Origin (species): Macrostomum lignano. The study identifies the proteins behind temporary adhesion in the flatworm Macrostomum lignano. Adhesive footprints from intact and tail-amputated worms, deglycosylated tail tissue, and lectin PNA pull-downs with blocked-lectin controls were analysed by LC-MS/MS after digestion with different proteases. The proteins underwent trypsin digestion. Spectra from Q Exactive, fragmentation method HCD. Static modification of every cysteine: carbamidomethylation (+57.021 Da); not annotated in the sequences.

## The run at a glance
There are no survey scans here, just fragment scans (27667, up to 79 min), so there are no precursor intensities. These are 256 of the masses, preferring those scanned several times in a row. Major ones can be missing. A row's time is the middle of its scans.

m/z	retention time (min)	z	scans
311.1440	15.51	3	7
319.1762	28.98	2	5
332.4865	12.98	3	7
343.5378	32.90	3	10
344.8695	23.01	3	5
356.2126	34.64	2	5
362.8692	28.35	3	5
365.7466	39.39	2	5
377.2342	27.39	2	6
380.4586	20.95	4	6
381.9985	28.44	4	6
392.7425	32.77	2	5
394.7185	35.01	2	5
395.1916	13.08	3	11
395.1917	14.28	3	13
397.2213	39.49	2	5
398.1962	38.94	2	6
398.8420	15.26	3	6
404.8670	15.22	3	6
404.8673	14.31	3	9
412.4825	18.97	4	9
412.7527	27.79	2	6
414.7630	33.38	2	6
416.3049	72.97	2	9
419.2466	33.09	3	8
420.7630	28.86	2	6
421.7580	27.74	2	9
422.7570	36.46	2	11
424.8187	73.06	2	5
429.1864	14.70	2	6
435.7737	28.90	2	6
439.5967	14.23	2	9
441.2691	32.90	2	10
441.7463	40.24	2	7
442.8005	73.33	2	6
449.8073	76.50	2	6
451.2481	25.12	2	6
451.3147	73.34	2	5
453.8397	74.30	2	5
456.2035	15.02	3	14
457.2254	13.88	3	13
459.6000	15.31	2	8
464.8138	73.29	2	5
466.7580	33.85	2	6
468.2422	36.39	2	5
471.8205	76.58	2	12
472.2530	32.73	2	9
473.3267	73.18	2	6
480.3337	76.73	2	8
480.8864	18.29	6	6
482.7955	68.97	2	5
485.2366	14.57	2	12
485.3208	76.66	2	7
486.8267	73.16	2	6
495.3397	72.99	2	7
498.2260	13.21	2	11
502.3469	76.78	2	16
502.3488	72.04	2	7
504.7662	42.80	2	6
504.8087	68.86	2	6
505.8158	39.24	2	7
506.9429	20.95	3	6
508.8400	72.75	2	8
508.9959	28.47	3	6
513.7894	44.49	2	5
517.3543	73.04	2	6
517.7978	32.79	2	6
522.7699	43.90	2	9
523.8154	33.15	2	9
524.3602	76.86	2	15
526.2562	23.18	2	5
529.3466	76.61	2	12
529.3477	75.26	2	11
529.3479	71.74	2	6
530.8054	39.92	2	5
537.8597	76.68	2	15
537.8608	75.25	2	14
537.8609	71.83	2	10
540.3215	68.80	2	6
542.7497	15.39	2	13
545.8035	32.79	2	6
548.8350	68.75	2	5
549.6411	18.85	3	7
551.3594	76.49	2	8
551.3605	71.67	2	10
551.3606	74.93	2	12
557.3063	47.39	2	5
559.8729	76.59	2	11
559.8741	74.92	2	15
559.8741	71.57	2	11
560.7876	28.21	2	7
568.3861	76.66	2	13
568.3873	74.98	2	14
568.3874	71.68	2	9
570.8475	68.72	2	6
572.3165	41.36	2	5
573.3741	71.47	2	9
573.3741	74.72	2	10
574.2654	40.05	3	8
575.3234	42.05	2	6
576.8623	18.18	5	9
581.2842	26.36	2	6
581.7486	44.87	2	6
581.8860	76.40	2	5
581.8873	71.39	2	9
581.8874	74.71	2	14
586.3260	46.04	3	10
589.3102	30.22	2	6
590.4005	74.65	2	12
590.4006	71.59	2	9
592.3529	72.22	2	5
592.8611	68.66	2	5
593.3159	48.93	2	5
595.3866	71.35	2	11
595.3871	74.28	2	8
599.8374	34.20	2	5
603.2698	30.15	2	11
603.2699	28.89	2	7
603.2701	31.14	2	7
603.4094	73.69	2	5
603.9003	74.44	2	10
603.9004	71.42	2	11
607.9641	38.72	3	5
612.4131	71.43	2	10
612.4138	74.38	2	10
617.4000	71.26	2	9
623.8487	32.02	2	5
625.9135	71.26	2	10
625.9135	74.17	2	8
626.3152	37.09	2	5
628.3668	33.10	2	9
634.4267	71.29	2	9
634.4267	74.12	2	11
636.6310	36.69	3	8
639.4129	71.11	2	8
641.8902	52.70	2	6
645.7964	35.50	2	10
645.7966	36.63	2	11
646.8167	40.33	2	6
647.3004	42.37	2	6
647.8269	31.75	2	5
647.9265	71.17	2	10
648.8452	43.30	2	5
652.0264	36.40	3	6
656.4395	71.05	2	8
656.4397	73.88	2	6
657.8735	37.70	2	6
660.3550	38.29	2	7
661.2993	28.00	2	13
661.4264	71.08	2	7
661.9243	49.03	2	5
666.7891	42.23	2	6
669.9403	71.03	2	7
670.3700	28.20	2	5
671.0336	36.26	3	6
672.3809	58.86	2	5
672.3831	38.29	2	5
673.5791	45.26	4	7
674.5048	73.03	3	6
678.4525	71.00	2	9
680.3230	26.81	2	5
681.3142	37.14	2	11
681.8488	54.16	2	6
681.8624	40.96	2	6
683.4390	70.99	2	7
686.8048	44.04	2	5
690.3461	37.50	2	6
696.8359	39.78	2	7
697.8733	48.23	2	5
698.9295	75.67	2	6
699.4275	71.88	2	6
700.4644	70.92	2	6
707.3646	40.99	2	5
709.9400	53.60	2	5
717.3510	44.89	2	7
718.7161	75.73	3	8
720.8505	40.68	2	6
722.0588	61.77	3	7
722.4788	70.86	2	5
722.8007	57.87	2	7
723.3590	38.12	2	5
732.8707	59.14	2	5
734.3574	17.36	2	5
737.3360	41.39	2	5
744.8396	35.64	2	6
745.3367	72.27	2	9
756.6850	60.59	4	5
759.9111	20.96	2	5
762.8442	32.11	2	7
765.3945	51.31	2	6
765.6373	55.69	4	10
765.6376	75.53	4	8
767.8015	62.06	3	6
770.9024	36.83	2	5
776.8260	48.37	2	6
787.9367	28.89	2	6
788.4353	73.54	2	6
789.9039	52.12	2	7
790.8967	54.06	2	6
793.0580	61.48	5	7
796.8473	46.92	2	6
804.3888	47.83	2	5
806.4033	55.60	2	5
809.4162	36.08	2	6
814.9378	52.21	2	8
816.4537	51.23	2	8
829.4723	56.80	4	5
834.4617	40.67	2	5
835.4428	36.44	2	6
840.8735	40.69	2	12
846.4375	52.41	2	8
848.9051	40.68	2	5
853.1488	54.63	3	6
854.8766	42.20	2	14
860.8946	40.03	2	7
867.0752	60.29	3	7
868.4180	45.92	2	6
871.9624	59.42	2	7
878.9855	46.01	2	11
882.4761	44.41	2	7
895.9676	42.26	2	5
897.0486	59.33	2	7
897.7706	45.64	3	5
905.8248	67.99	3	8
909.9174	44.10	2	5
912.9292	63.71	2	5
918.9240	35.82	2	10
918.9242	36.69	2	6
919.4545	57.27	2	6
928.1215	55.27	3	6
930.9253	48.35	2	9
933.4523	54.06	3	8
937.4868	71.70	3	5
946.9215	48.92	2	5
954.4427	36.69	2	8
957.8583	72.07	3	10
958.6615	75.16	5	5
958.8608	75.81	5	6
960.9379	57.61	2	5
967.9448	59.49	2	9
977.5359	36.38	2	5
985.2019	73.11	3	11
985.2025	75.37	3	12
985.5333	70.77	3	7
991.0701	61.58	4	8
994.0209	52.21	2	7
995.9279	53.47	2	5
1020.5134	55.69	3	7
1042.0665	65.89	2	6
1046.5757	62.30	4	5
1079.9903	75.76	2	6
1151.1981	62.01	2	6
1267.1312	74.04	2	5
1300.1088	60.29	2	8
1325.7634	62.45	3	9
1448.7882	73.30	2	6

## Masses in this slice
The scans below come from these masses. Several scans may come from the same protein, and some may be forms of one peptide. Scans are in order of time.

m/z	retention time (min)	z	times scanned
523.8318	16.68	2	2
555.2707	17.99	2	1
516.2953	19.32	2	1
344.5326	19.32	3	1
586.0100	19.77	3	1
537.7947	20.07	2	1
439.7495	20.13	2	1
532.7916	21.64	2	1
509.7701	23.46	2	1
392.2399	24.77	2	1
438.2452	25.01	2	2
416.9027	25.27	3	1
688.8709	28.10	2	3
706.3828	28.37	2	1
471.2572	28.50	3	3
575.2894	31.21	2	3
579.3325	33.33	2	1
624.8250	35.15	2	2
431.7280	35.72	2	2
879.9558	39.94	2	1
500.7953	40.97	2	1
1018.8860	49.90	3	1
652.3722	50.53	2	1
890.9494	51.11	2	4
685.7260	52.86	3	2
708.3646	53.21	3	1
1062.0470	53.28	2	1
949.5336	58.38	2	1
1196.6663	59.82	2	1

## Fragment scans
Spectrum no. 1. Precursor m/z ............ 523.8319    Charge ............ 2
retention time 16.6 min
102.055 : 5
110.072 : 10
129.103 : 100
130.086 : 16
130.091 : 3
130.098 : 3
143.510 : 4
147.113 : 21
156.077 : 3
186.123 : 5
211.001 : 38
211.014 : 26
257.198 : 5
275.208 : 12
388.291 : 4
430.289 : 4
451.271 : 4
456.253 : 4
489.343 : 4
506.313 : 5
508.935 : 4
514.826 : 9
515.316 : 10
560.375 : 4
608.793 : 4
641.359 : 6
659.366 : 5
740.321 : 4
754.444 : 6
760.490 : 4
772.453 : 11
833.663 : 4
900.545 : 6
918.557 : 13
Assignment: KGTSLATIKK, firm, 99%
What each peak is:
147.113: y1
275.208: y2
388.291: y3
489.343: y4
560.375: y5
760.490: y7
918.557: y9
186.123: b2
659.366: b7
772.453: b8
900.545: b9
129.103: y1-H2O
130.086: y1-NH3
257.198: y2-H2O
451.271: y9-NH3(2+)
641.359: b7-H2O
754.444: b8-H2O
514.826: prec-H2O(2+)
515.316: prec-NH3(2+)

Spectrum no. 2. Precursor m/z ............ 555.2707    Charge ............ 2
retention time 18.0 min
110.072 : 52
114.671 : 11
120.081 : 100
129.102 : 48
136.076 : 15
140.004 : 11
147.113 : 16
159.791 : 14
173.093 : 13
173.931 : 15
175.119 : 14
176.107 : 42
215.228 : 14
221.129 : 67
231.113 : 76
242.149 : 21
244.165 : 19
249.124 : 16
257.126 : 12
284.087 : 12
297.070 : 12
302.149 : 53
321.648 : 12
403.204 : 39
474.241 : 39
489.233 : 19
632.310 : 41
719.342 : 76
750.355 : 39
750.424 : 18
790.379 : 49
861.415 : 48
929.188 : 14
Assignment: FTAASSAAGGGGR, firm, 99%
What each peak is:
175.119: y1
403.204: y5
474.241: y6
632.310: y8
719.342: y9
790.379: y10
861.415: y11
249.124: b2
231.113: b2-H2O
302.149: b3-H2O
221.129: a2
173.093: int(TA)
257.126: int(AAGG)
120.081: immonium F

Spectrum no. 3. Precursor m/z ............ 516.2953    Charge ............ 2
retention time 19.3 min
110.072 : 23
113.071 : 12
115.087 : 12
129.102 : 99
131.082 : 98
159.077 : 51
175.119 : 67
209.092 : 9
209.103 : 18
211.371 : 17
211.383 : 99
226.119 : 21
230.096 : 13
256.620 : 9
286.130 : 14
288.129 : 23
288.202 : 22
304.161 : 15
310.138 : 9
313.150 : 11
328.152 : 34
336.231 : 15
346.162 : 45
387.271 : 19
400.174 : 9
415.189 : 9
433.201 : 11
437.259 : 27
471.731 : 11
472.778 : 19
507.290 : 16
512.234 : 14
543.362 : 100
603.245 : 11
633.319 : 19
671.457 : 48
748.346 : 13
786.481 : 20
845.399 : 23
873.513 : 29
Assignment: SASDKGVLVR, firm, 99%
What each peak is:
175.119: y1
387.271: y3
543.362: y5
671.457: y6
336.231: y6(2+)
786.481: y7
873.513: y8
437.259: y8(2+)
472.778: y9(2+)
159.077: b2
131.082: a2
507.290: prec-H2O(2+)
Likely co-fragmented peptide: AHHPCPPDSIEER, 3+, precursor 515.57. Ions: b2 209.103, y2 304.161, b3 346.162, y3 433.201, b5 603.245, y5 633.319, y6 748.346, y7 845.399

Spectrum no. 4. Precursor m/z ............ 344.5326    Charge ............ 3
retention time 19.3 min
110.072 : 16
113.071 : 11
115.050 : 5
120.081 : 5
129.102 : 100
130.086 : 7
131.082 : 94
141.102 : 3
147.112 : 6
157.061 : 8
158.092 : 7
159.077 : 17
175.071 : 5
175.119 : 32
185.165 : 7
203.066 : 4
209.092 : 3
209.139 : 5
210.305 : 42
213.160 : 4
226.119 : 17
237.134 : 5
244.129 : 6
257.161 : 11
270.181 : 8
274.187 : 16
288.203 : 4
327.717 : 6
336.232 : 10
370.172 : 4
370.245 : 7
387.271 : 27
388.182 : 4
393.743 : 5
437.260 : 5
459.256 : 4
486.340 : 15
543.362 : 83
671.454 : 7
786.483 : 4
Same neutral mass as scan 3, at another charge and at about the same time. The peaks in common include scan 3's b2, y1, y3, y5, y6, y6(2+), y7 and y8(2+).
Assignment: SASDKGVLVR, firm, 99%
What each peak is:
175.119: y1
274.187: y2
387.271: y3
486.340: y4
543.362: y5
671.454: y6
336.232: y6(2+)
786.483: y7
393.743: y7(2+)
437.260: y8(2+)
159.077: b2
158.092: y1-NH3
257.161: y2-NH3
370.245: y3-NH3
327.717: y6-NH3(2+)
131.082: a2
175.071: int(SD-CO)
185.165: int(VL-CO)
203.066: int(SD)
213.160: int(VL)
244.129: int(DK)
270.181: int(GVL)
388.182: int(SDKG)

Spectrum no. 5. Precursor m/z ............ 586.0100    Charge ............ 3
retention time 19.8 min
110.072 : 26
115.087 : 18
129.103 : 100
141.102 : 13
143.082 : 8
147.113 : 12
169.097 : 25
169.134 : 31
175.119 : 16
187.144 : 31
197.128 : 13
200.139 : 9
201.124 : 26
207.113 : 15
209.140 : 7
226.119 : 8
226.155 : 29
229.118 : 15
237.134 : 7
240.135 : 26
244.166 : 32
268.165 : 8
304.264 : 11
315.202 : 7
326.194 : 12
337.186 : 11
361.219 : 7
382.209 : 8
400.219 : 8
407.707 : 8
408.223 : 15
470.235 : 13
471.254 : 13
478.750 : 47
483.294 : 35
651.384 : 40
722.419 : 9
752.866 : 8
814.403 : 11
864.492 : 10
Assignment: AAKEAPKPVAAAPAPAAPK, firm, 99%
What each peak is:
147.113: y1
244.166: y2
315.202: y3
483.294: y5
651.384: y7
326.194: y7(2+)
722.419: y8
864.492: y10
143.082: b2
400.219: b4
471.254: b5
129.103: y1-H2O
226.155: y2-H2O
382.209: b4-H2O
115.087: a2
240.135: int(AAP)
268.165: int(PVA)
337.186: int(APAP)
408.223: int(PAPAA)

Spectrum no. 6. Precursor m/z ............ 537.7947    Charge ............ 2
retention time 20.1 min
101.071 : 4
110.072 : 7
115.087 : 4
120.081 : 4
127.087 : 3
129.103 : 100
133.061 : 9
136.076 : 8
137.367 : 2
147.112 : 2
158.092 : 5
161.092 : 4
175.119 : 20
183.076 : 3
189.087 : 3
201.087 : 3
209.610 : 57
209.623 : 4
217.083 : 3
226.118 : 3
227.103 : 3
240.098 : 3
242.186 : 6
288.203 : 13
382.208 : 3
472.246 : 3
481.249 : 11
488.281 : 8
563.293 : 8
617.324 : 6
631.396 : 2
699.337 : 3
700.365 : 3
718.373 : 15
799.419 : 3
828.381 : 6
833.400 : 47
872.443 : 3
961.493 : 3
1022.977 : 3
Assignment: LKDTEAELR, firm, 99%
What each peak is:
175.119: y1
288.203: y2
488.281: y4
617.324: y5
718.373: y6
833.400: y7
961.493: y8
481.249: y8(2+)
242.186: b2
158.092: y1-NH3
700.365: y6-H2O
472.246: y8-H2O(2+)

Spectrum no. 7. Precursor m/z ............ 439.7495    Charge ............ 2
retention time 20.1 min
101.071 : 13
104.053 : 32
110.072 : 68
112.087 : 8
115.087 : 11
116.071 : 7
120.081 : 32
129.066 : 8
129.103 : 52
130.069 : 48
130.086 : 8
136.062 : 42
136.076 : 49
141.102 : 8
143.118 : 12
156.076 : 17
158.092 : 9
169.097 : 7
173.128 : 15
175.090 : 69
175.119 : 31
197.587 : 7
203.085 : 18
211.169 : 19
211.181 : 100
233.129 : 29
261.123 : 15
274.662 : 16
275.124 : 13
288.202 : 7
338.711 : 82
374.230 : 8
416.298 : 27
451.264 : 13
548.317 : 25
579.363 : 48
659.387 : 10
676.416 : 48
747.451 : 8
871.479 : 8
Assignment: MAPYIRK, fair, 70%
What each peak is:
416.298: y3
579.363: y4
676.416: y5
338.711: y5(2+)
747.451: y6
374.230: y6(2+)
203.085: b2
129.103: y1-H2O
130.086: y1-NH3
659.387: y5-NH3
175.090: a2
104.053: immonium M
112.087: immonium R-NH3
136.076: immonium Y

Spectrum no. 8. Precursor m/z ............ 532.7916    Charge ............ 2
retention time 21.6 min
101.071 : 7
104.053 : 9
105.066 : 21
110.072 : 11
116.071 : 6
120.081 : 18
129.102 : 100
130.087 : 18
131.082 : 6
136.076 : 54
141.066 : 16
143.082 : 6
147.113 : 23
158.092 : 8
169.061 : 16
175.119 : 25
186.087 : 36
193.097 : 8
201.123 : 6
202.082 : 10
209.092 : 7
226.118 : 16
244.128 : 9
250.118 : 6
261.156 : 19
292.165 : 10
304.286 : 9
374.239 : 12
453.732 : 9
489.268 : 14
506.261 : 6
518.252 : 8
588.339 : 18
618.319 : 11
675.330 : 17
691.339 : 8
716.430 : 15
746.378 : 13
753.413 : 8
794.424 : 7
Assignment: ANYKVDINK, firm, 99%
What each peak is:
147.113: y1
261.156: y2
374.239: y3
489.268: y4
588.339: y5
716.430: y6
186.087: b2
691.339: b6
129.102: y1-H2O
130.087: y1-NH3
244.128: y2-NH3
169.061: b2-NH3
158.092: a2
506.261: int(YKVD)
136.076: immonium Y

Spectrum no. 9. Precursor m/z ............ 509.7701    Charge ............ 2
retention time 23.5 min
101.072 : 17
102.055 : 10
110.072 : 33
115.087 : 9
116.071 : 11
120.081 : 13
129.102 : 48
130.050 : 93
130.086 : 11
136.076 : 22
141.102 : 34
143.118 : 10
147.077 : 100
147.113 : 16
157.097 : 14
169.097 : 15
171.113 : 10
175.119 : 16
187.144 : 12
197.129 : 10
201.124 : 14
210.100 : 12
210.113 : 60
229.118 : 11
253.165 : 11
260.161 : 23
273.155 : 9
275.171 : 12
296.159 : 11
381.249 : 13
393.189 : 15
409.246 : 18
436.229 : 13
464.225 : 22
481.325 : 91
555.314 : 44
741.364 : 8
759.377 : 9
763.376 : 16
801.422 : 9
Assignment: APSAHPPTLQ, tentative, 60%
What each peak is:
147.077: y1
260.161: y2
555.314: y5
169.097: b2
464.225: b5
759.377: b8
130.050: y1-NH3
741.364: b8-H2O
141.102: a2
436.229: a5
296.159: int(PPT)
393.189: int(PSAH)
409.246: int(PPTL)
101.072: immonium Q
110.072: immonium H

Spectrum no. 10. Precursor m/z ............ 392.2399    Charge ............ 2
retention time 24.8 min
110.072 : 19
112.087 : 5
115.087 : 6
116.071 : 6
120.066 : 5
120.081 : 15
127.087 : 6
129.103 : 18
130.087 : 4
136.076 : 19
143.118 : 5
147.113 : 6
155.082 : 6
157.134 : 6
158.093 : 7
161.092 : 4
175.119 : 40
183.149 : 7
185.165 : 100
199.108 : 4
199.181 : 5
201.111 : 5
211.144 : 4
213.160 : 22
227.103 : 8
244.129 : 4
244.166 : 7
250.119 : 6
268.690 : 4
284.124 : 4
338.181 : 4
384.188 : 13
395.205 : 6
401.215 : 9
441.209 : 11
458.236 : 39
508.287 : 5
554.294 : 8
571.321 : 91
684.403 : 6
Assignment: no confident match

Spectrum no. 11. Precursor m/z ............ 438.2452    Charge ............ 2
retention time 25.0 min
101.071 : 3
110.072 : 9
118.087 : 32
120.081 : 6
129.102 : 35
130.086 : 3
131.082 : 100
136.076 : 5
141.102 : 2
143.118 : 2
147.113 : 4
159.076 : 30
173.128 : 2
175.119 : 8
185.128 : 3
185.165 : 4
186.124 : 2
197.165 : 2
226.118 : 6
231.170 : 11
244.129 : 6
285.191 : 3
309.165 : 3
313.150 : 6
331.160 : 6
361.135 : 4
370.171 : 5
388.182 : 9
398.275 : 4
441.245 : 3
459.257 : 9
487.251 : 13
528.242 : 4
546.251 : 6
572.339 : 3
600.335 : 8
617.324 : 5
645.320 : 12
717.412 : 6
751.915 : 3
Relative to scan 4, the neutral mass is about 156.10 Da lighter. Shared peaks include that scan's b2. Shifted by that mass: that scan's y2 to 118.087 (y1 here), y3 to 231.170 (y2 here).
Assignment: SASDKGVLV, firm, 98%
What each peak is:
118.087: y1
231.170: y2
717.412: y7
159.076: b2
361.135: b4
546.251: b6
645.320: b7
528.242: b6-H2O
131.082: a2
617.324: a7
186.124: int(KG)
244.129: int(DK)
285.191: int(KGV)
313.150: int(SDK-H2O)
331.160: int(SDK)
388.182: int(SDKG)
398.275: int(KGVL)

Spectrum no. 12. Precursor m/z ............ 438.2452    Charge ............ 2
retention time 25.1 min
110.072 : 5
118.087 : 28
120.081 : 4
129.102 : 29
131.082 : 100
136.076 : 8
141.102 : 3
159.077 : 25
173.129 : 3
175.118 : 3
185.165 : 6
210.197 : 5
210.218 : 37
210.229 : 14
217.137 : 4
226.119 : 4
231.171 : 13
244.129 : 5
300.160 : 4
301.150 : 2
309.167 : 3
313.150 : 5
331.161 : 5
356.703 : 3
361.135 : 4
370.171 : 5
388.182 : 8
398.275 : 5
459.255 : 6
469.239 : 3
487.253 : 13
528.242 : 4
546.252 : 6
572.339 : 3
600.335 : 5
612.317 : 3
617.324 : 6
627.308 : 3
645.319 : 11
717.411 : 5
The same precursor as scan 11 and at about the same time. Shared peaks include that scan's b2, b4, b6, b7, y1, y2 and y7.
Assignment: SASDKGVLV, firm, 98%
What each peak is:
118.087: y1
231.171: y2
717.411: y7
159.077: b2
361.135: b4
546.252: b6
645.319: b7
528.242: b6-H2O
627.308: b7-H2O
131.082: a2
617.324: a7
244.129: int(DK)
301.150: int(DKG)
313.150: int(SDK-H2O)
331.161: int(SDK)
388.182: int(SDKG)
398.275: int(KGVL)

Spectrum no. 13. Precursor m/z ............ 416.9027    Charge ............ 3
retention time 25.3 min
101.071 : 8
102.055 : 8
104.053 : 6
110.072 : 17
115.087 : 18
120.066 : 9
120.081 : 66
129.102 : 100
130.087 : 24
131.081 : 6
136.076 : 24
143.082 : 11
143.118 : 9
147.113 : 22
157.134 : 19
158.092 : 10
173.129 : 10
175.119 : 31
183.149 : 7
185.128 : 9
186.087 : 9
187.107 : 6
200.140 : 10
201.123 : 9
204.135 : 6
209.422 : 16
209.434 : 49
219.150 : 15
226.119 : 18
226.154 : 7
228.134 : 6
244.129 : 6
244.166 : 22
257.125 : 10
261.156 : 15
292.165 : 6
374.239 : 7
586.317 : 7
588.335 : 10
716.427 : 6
Against scan 8, the neutral mass is about 184.12 Da heavier. Shared peaks include that scan's y1, y2, y3, y5 and y6.
Assignment: IAANYKVDINK, firm, 99%
What each peak is:
147.113: y1
261.156: y2
131.081: y2(2+)
374.239: y3
588.335: y5
716.427: y6
185.128: b2
129.102: y1-H2O
130.087: y1-NH3
244.129: y2-NH3
157.134: a2
257.125: int(AAN)
136.076: immonium Y

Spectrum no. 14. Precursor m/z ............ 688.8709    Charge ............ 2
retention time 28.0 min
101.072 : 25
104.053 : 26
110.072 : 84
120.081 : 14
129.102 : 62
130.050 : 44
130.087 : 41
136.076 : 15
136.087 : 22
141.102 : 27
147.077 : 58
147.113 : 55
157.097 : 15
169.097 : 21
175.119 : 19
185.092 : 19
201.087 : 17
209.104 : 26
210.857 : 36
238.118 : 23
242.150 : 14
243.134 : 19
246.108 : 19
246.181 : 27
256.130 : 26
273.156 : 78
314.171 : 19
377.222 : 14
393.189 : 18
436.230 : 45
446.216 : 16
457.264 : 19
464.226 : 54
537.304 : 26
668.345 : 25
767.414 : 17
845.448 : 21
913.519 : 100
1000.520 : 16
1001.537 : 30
Assignment: APSAHPPTLQMVK, firm, 99%
What each peak is:
147.113: y1
246.181: y2
377.222: y3
913.519: y8
457.264: y8(2+)
169.097: b2
256.130: b3
464.226: b5
1000.520: b10
129.102: y1-H2O
130.087: y1-NH3
238.118: b3-H2O
446.216: b5-H2O
141.102: a2
436.230: a5
157.097: int(PS-CO)
185.092: int(PS)
209.104: int(AH)
242.150: int(LQ)
393.189: int(PSAH)
537.304: int(PPTLQ)
668.345: int(PPTLQM)
101.072: immonium Q
104.053: immonium M
110.072: immonium H

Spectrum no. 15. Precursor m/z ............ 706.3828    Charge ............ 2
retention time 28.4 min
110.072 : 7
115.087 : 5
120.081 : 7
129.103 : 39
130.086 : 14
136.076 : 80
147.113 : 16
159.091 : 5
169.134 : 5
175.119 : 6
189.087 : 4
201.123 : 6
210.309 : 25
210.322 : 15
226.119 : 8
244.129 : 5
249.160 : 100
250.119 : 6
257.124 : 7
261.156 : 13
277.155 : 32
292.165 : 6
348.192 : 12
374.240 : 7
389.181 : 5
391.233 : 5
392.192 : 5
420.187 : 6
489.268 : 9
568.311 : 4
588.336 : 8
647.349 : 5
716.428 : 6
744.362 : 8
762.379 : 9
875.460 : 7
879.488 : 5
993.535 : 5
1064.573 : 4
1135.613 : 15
Against scan 13, the neutral mass is about 163.06 Da heavier. Recurring here: scan 13's y1, y2, y3, y5 and y6. Shifted by that mass: that scan's b2 to 348.192 (b3 here).
Assignment: YIAANYKVDINK, firm, 99%
What each peak is:
147.113: y1
261.156: y2
374.240: y3
489.268: y4
588.336: y5
716.428: y6
879.488: y7
993.535: y8
1064.573: y9
1135.613: y10
568.311: y10(2+)
277.155: b2
348.192: b3
129.103: y1-H2O
130.086: y1-NH3
244.129: y2-NH3
249.160: a2
257.124: int(AAN)
292.165: int(YK)
391.233: int(YKV)
420.187: int(AANY)
136.076: immonium Y

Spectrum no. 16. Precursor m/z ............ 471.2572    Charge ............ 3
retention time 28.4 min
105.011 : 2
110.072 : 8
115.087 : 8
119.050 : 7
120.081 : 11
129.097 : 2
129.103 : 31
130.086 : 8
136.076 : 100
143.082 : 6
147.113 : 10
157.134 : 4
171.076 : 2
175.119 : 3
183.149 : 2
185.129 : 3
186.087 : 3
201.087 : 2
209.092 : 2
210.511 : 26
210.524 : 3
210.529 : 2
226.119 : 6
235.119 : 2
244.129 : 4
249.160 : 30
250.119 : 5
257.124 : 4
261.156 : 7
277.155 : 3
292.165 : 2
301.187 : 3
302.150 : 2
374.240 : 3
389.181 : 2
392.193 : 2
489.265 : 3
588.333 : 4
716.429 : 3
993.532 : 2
Same neutral mass as scan 15, in a different charge state and at about the same time. The peaks in common include that scan's b2, y1, y2, y3, y4, y5, y6 and y8.
Assignment: YIAANYKVDINK, firm, 99%
What each peak is:
147.113: y1
261.156: y2
374.240: y3
489.265: y4
588.333: y5
716.429: y6
993.532: y8
277.155: b2
129.103: y1-H2O
130.086: y1-NH3
244.129: y2-NH3
249.160: a2
115.087: int(AA-CO)
143.082: int(AA)
157.134: int(IA-CO)
185.129: int(IA)
186.087: int(AN)
257.124: int(AAN)
292.165: int(YK)
136.076: immonium Y

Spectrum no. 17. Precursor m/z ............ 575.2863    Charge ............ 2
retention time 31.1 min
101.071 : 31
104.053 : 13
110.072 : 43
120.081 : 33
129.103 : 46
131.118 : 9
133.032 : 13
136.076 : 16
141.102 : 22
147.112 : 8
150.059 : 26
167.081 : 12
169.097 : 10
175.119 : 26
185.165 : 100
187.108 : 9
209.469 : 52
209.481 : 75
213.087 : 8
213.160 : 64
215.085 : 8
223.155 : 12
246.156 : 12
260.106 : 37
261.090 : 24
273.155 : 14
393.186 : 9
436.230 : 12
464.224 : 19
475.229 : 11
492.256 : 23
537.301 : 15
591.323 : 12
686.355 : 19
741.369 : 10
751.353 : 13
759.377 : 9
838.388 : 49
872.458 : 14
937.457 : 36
Relative to scan 14, this peptide measures about 227.17 Da lighter. Shared peaks include scan 14's b2 and b5. Shifted by that mass: that scan's y3 to 150.059 (y1 here), y8 to 686.355 (y6 here).
Assignment: APSAHPPTLQM, good, 90%
What each peak is:
150.059: y1
686.355: y6
169.097: b2
464.224: b5
759.377: b8
872.458: b9
260.106: y2-H2O
261.090: y2-NH3
741.369: b8-H2O
141.102: a2
436.230: a5
393.186: int(PSAH)
537.301: int(PPTLQ)
101.071: immonium Q
104.053: immonium M
110.072: immonium H

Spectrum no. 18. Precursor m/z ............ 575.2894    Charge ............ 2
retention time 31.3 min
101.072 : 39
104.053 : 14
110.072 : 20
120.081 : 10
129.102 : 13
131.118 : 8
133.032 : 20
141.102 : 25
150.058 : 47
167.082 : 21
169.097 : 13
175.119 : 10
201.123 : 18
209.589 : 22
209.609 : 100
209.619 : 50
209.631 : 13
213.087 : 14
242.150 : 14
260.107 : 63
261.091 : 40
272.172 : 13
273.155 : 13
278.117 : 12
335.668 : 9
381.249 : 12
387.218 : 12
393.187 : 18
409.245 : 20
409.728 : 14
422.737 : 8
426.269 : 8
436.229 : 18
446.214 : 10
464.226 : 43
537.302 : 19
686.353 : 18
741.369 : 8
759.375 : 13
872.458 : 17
Same precursor as scan 17 and at about the same time. Shared peaks include that scan's b2, b5, b8, b9, y1 and y6.
Assignment: APSAHPPTLQM, firm, 98%
What each peak is:
150.058: y1
278.117: y2
686.353: y6
169.097: b2
464.226: b5
759.375: b8
872.458: b9
260.107: y2-H2O
261.091: y2-NH3
446.214: b5-H2O
741.369: b8-H2O
141.102: a2
436.229: a5
393.187: int(PSAH)
409.245: int(PPTL)
537.302: int(PPTLQ)
101.072: immonium Q
104.053: immonium M
110.072: immonium H

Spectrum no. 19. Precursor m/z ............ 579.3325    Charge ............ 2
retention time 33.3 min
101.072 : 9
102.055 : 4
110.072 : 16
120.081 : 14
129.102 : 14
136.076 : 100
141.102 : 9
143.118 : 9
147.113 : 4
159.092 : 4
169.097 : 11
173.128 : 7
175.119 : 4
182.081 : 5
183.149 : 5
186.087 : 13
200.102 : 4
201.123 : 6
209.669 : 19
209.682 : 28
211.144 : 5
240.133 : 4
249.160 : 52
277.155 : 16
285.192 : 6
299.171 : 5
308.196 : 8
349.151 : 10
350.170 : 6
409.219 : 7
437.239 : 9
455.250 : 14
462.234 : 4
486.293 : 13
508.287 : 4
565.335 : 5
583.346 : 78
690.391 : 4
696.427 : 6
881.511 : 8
Assignment: LYGQIPPIEK, firm, 99%
What each peak is:
147.113: y1
486.293: y4
583.346: y5
696.427: y6
881.511: y8
277.155: b2
462.234: b4
129.102: y1-H2O
565.335: y5-H2O
249.160: a2
183.149: int(IP-CO)
186.087: int(GQ)
211.144: int(IP)
299.171: int(GQI)
308.196: int(IPP)
349.151: int(YGQ)
437.239: int(PPIE)
101.072: immonium Q
102.055: immonium E
136.076: immonium Y

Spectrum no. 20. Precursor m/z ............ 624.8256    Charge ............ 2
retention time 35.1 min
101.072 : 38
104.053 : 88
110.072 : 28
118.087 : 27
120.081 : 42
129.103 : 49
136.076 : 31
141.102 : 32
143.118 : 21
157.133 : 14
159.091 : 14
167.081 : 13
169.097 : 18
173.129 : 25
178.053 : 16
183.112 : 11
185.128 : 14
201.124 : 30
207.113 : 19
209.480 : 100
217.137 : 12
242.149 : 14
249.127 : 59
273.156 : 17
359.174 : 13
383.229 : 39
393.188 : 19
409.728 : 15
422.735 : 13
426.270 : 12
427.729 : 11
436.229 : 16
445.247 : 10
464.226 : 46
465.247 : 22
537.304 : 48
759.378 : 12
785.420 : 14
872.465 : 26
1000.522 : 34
Compared with scan 18, the neutral mass is about 99.07 Da heavier. Recurring here: scan 18's b2, b5, b8 and b9. Shifted by that mass: scan 18's y1 to 249.127 (y2 here), y6 to 785.420 (y7 here).
Assignment: APSAHPPTLQMV, firm, 98%
What each peak is:
118.087: y1
249.127: y2
785.420: y7
169.097: b2
464.226: b5
759.378: b8
872.465: b9
1000.522: b10
359.174: y3-H2O
427.729: b9-H2O(2+)
141.102: a2
436.229: a5
393.188: int(PSAH)
537.304: int(PPTLQ)
101.072: immonium Q
104.053: immonium M
110.072: immonium H

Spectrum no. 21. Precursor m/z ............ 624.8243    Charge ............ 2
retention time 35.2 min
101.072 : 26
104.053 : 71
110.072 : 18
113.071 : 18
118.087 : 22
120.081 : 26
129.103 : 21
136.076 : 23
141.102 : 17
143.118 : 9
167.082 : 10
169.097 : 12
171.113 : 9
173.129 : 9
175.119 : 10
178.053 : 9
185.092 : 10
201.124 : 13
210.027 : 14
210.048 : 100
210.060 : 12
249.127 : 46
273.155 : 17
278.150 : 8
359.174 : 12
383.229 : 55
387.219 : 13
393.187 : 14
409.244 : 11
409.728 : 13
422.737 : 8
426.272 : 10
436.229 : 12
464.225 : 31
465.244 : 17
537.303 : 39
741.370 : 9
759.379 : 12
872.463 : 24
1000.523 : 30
Same precursor as scan 20 and at about the same time. Recurring here: scan 20's b2, b5, b8, b9, b10, y1 and y2.
Assignment: APSAHPPTLQMV, firm, 99%
What each peak is:
118.087: y1
249.127: y2
169.097: b2
464.225: b5
759.379: b8
872.463: b9
1000.523: b10
359.174: y3-H2O
741.370: b8-H2O
141.102: a2
436.229: a5
393.187: int(PSAH)
409.244: int(PPTL)
537.303: int(PPTLQ)
101.072: immonium Q
104.053: immonium M
110.072: immonium H

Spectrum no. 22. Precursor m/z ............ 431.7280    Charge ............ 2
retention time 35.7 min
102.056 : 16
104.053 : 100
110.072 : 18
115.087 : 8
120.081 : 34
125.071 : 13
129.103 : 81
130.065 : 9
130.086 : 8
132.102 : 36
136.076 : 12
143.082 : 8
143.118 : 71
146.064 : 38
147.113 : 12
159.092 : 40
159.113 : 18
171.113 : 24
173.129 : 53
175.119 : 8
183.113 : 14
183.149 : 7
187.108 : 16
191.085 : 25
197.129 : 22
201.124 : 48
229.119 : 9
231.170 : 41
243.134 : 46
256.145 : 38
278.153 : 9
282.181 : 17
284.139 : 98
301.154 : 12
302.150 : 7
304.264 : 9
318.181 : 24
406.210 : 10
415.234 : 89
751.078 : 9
Assignment: unidentified

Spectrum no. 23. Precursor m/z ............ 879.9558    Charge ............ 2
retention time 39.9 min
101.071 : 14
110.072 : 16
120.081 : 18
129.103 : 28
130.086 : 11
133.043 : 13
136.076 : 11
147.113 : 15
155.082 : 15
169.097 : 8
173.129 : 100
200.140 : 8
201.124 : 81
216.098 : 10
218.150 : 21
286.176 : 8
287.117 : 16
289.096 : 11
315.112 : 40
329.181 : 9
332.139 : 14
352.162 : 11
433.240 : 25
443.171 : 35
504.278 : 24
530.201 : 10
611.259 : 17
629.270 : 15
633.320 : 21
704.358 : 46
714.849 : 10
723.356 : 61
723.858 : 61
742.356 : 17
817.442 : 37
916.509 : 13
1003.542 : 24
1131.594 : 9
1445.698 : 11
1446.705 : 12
Assignment: SLIPGCQSVIAEASQAK, firm, 99%
What each peak is:
147.113: y1
218.150: y2
433.240: y4
504.278: y5
633.320: y6
704.358: y7
817.442: y8
916.509: y9
1003.542: y10
1131.594: y11
1445.698: y14
723.356: y14(2+)
201.124: b2
129.103: y1-H2O
130.086: y1-NH3
200.140: y2-H2O
329.181: y3-NH3
714.849: y14-NH3(2+)
173.129: a2
155.082: int(PG)
216.098: int(QS)
289.096: int(CQ)
315.112: int(PGC)
443.171: int(PGCQ)
530.201: int(PGCQS)
629.270: int(PGCQSV)
101.071: immonium Q
133.043: immonium C(cam)
723.858: y14(2+) isotope
1446.705: y14 isotope

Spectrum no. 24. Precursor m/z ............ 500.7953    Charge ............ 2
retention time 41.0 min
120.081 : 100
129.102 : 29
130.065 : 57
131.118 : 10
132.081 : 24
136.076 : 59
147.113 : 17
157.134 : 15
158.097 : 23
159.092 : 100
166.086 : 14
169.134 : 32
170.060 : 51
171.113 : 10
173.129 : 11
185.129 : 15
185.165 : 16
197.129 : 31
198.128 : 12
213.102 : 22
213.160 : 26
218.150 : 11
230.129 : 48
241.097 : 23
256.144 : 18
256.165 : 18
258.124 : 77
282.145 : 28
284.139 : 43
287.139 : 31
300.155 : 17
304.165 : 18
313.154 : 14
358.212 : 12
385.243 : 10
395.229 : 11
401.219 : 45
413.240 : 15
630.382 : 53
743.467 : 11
Assignment: WAIPTTLAK, firm, 99%
What each peak is:
147.113: y1
218.150: y2
630.382: y6
743.467: y7
258.124: b2
129.102: y1-H2O
230.129: a2
282.145: int(PTT-H2O)
300.155: int(PTT)
413.240: int(IPTT)
159.092: immonium W

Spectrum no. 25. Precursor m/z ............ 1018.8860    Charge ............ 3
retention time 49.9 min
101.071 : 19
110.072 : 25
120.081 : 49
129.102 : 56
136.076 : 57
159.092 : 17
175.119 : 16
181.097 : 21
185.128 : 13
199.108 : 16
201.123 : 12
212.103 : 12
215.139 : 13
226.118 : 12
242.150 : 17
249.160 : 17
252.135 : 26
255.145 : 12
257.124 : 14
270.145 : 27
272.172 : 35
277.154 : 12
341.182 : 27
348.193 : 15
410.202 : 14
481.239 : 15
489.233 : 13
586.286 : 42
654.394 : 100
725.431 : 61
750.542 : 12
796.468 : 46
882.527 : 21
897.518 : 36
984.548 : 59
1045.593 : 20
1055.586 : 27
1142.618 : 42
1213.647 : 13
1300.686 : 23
Assignment: VLKEDILAYIAGQPTAASASASTAAPATLPR, good, 90%
What each peak is:
175.119: y1
272.172: y2
654.394: y6
725.431: y7
796.468: y8
897.518: y9
984.548: y10
1055.586: y11
1142.618: y12
1213.647: y13
1300.686: y14
882.527: b8
1045.593: b9
255.145: y2-NH3
181.097: int(PT-H2O)
185.128: int(LA)
199.108: int(PT)
215.139: int(TL)
226.118: int(QP)
242.150: int(IAG)
249.160: int(YI-CO)
252.135: int(PTA-H2O)
257.124: int(AGQ)
270.145: int(PTA)
277.154: int(YI)
341.182: int(PTAA)
348.193: int(LAY)
101.071: immonium Q
136.076: immonium Y

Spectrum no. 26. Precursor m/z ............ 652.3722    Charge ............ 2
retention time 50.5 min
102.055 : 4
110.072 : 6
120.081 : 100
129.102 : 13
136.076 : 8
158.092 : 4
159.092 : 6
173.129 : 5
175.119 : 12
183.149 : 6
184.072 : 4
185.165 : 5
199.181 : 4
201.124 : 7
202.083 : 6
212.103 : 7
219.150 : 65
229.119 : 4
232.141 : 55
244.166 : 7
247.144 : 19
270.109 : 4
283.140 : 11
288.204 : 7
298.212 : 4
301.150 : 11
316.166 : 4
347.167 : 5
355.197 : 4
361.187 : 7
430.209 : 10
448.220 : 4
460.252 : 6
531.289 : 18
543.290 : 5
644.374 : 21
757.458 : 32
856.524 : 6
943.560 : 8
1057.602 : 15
Assignment: FVNSVLLALDGR, firm, 99%
What each peak is:
175.119: y1
232.141: y2
347.167: y3
460.252: y4
531.289: y5
644.374: y6
757.458: y7
856.524: y8
943.560: y9
1057.602: y10
247.144: b2
361.187: b3
448.220: b4
158.092: y1-NH3
430.209: b4-H2O
219.150: a2
184.072: int(NS-H2O)
201.124: int(LD-CO)
202.083: int(NS)
229.119: int(LD)
283.140: int(VNS-H2O)
298.212: int(LLA)
301.150: int(VNS)
120.081: immonium F

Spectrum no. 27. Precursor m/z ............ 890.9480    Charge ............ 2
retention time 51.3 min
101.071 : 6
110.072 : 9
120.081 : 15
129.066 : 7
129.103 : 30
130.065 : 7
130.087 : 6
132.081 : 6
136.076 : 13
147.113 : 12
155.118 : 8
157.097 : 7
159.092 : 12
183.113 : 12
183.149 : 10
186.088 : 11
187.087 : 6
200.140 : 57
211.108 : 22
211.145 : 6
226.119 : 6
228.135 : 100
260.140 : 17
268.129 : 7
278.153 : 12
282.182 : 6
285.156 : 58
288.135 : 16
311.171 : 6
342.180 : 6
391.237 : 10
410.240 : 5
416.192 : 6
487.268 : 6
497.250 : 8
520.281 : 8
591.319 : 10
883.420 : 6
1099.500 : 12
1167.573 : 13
Assignment: NLGVGQLSEYEAELMK, good, 90%
What each peak is:
147.113: y1
278.153: y2
391.237: y3
520.281: y4
591.319: y5
883.420: y7
1099.500: y9
228.135: b2
285.156: b3
129.103: y1-H2O
130.087: y1-NH3
211.108: b2-NH3
268.129: b3-NH3
200.140: a2
157.097: int(GV)
186.088: int(GQ)
342.180: int(GVGQ)
101.071: immonium Q
136.076: immonium Y

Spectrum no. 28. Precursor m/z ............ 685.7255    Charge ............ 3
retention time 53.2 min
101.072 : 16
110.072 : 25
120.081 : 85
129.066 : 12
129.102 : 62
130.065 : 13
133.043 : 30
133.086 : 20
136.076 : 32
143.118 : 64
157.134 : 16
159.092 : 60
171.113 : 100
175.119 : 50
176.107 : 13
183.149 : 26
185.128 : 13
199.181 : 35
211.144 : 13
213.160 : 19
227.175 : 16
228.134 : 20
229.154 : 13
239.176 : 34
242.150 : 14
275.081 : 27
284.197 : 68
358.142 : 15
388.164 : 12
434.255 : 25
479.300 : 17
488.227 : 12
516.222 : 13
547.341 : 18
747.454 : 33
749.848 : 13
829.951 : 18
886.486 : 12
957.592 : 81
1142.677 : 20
Assignment: VAILGACGGLGQPLSLIMKR selected as M+1, good, 90%
What each peak is:
175.119: y1
434.255: y3
547.341: y4
747.454: y6
957.592: y8
479.300: y8(2+)
1142.677: y10
171.113: b2
284.197: b3
143.118: a2
129.066: int(GA)
157.134: int(AI-CO)
183.149: int(PL-CO)
185.128: int(AI)
199.181: int(IL-CO)
211.144: int(PL)
227.175: int(IL)
228.134: int(GGL)
242.150: int(LGA)
275.081: int(CGG)
388.164: int(CGGL)
101.072: immonium Q
133.043: immonium C(cam)

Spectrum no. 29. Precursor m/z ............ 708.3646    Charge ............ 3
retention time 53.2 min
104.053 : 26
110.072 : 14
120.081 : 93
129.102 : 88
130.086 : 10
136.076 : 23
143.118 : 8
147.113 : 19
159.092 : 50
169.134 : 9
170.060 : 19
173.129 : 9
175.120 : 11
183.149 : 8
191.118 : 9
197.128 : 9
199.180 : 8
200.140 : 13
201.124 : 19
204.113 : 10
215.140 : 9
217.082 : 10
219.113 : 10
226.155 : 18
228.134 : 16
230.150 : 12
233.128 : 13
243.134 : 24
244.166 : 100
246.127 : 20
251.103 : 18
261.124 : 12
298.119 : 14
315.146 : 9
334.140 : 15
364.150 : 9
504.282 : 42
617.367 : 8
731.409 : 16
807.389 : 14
Assignment: TKSEFVDIMNNLNLPYPK, good, 90%
What each peak is:
147.113: y1
244.166: y2
504.282: y4
617.367: y5
731.409: y6
230.150: b2
807.389: b7
129.102: y1-H2O
130.086: y1-NH3
226.155: y2-H2O
200.140: int(NL-CO)
217.082: int(SE)
228.134: int(NL)
233.128: int(PY-CO)
261.124: int(PY)
364.150: int(SEF)
104.053: immonium M
120.081: immonium F
136.076: immonium Y

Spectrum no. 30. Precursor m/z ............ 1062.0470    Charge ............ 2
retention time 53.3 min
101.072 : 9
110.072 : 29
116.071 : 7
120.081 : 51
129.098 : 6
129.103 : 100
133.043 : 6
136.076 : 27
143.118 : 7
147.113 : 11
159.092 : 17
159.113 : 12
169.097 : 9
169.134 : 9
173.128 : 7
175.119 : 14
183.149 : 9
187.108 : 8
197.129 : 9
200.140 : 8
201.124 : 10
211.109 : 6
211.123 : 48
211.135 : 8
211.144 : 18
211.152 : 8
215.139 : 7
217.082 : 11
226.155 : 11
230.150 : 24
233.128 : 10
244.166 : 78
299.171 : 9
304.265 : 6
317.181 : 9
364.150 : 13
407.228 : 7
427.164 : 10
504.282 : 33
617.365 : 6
Same neutral mass as scan 29, at another charge and at about the same time. The peaks in common include scan 29's b2, y1, y2, y4 and y5.
Assignment: TKSEFVDIMNNLNLPYPK, good, 90%
What each peak is:
147.113: y1
244.166: y2
407.228: y3
504.282: y4
617.365: y5
230.150: b2
317.181: b3
129.103: y1-H2O
226.155: y2-H2O
299.171: b3-H2O
364.150: int(SEF)
120.081: immonium F
136.076: immonium Y

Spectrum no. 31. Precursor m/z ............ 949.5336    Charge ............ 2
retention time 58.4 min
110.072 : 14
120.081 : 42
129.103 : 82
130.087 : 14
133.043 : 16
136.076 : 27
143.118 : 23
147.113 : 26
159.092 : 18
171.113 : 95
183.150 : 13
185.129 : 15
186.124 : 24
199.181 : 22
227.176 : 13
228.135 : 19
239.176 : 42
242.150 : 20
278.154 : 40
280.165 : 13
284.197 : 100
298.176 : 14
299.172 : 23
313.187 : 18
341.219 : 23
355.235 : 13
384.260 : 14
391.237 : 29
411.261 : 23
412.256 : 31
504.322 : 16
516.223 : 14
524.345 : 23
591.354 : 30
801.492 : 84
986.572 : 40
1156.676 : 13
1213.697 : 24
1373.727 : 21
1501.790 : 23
Assignment: VAILGACGGLGQPLSLIMK, firm, 99%
What each peak is:
147.113: y1
278.154: y2
391.237: y3
504.322: y4
591.354: y5
801.492: y7
986.572: y9
1156.676: y11
1213.697: y12
1373.727: y13
1501.790: y15
171.113: b2
284.197: b3
129.103: y1-H2O
130.087: y1-NH3
143.118: a2
185.129: int(AI)
199.181: int(IL-CO)
227.176: int(IL)
228.135: int(GGL)
242.150: int(LGA)
280.165: int(PLS-H2O)
298.176: int(PLS)
299.172: int(LGQ)
355.235: int(AILG)
411.261: int(PLSL)
524.345: int(PLSLI)
133.043: immonium C(cam)

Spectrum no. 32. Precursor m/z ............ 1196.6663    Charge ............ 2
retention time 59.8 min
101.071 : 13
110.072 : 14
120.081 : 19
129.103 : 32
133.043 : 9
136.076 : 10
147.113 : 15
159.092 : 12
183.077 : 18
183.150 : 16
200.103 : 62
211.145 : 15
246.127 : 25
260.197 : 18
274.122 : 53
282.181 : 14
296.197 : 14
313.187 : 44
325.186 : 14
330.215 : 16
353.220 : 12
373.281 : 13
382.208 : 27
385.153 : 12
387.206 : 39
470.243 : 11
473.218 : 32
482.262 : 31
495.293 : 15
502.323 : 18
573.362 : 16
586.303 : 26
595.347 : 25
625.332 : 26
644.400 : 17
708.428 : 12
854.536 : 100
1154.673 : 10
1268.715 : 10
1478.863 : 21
Assignment: AQLCILTNPINSNVPLAAEILK, firm, 99%
What each peak is:
147.113: y1
260.197: y2
373.281: y3
502.323: y4
573.362: y5
644.400: y6
854.536: y8
1154.673: y11
1268.715: y12
1478.863: y14
200.103: b2
313.187: b3
473.218: b4
586.303: b5
129.103: y1-H2O
183.077: b2-NH3
183.150: int(PI-CO)
211.145: int(PI)
246.127: int(LC-CO)
274.122: int(LC)
282.181: int(PLA)
325.186: int(NPI)
353.220: int(PLAA)
387.206: int(LCI)
482.262: int(PLAAE)
595.347: int(PLAAEI)
625.332: int(PINSNV)
101.071: immonium Q
133.043: immonium C(cam)

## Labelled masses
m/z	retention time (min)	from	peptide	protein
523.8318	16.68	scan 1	KGTSLATIKK	H15 domain-containing protein (A0A267F665)
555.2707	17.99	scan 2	FTAASSAAGGGGR	RNA helicase (A0A267FZV1)
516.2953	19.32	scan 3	SASDKGVLVR	H15 domain-containing protein (A0A267F665)
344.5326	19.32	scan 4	SASDKGVLVR	H15 domain-containing protein (A0A267F665)
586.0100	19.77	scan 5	AAKEAPKPVAAAPAPAAPK	H15 domain-containing protein (A0A267F665)
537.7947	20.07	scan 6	LKDTEAELR	Endoplasmic reticulum transmembrane protein (A0A267E7D0)
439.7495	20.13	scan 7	MAPYIRK (uncertain)	H15 domain-containing protein (A0A267F665), if the peptide is right
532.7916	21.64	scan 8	ANYKVDINK	H15 domain-containing protein (A0A267F665)
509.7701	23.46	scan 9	APSAHPPTLQ (uncertain)	H15 domain-containing protein (A0A267F665), if the peptide is right
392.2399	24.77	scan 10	unknown	-
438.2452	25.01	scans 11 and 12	SASDKGVLV	H15 domain-containing protein (A0A267F665)
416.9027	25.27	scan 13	IAANYKVDINK	H15 domain-containing protein (A0A267F665)
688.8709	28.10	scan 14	APSAHPPTLQMVK	H15 domain-containing protein (A0A267F665)
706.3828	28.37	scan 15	YIAANYKVDINK	H15 domain-containing protein (A0A267F665)
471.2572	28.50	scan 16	YIAANYKVDINK	H15 domain-containing protein (A0A267F665)
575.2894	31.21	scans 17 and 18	APSAHPPTLQM	H15 domain-containing protein (A0A267F665)
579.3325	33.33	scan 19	LYGQIPPIEK	Dynein axonemal light chain 1 (A0A267GPI9)
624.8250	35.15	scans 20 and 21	APSAHPPTLQMV	H15 domain-containing protein (A0A267F665)
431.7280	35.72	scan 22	unknown	-
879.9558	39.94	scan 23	SLIPGCQSVIAEASQAK	Uncharacterized protein (A0A267G938)
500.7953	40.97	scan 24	WAIPTTLAK	RNA helicase (A0A267FZV1)
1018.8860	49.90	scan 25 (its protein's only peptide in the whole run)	VLKEDILAYIAGQPTAASASASTAAPATLPR	Lipoamide acyltransferase component of branched-chain alpha-keto acid dehydrogenase complex, mitochondrial (A0A1I8GZP1) (rests on one peptide)
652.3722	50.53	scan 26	FVNSVLLALDGR	Uncharacterized protein (A0A267FI67)
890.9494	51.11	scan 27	NLGVGQLSEYEAELMK	Uncharacterized protein (A0A267FI67)
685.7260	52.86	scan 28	VAILGACGGLGQPLSLIMKR selected as M+1	Uncharacterized protein (A0A267FI67)
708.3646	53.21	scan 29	TKSEFVDIMNNLNLPYPK	Uncharacterized protein (A0A267G938)
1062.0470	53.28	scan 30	TKSEFVDIMNNLNLPYPK	Uncharacterized protein (A0A267G938)
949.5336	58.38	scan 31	VAILGACGGLGQPLSLIMK	Uncharacterized protein (A0A267FI67)
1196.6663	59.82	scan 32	AQLCILTNPINSNVPLAAEILK	Uncharacterized protein (A0A267FI67)

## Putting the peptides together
- Scans 1, 3, 4, 5, 8, 11, 12, 13, 14, 15, 16, 17, 18, 20 and 21: 10 peptides of H15 domain-containing protein (BOX15_Mlig032874g2, A0A267F665). These scans cover residues 25-37, 47-68, 79-88 and 158-176 of its 219 residues. Scans 7 and 9 may belong here too.
- Scans 2 and 24: 2 peptides of RNA helicase (BOX15_Mlig013881g2, A0A267FZV1). These scans cover residues 212-224 and 328-336 of its 830 residues.
- Scans 23, 29 and 30: 2 peptides of Uncharacterized protein (BOX15_Mlig003730g1, A0A267G938). These scans cover residues 75-91 and 200-217 of its 233 residues.
- Scans 26, 27, 28, 31 and 32: 5 peptides of Uncharacterized protein (BOX15_Mlig001184g1, A0A267FI67). These scans cover residues 33-52, 141-162, 264-275 and 309-324 of its 347 residues.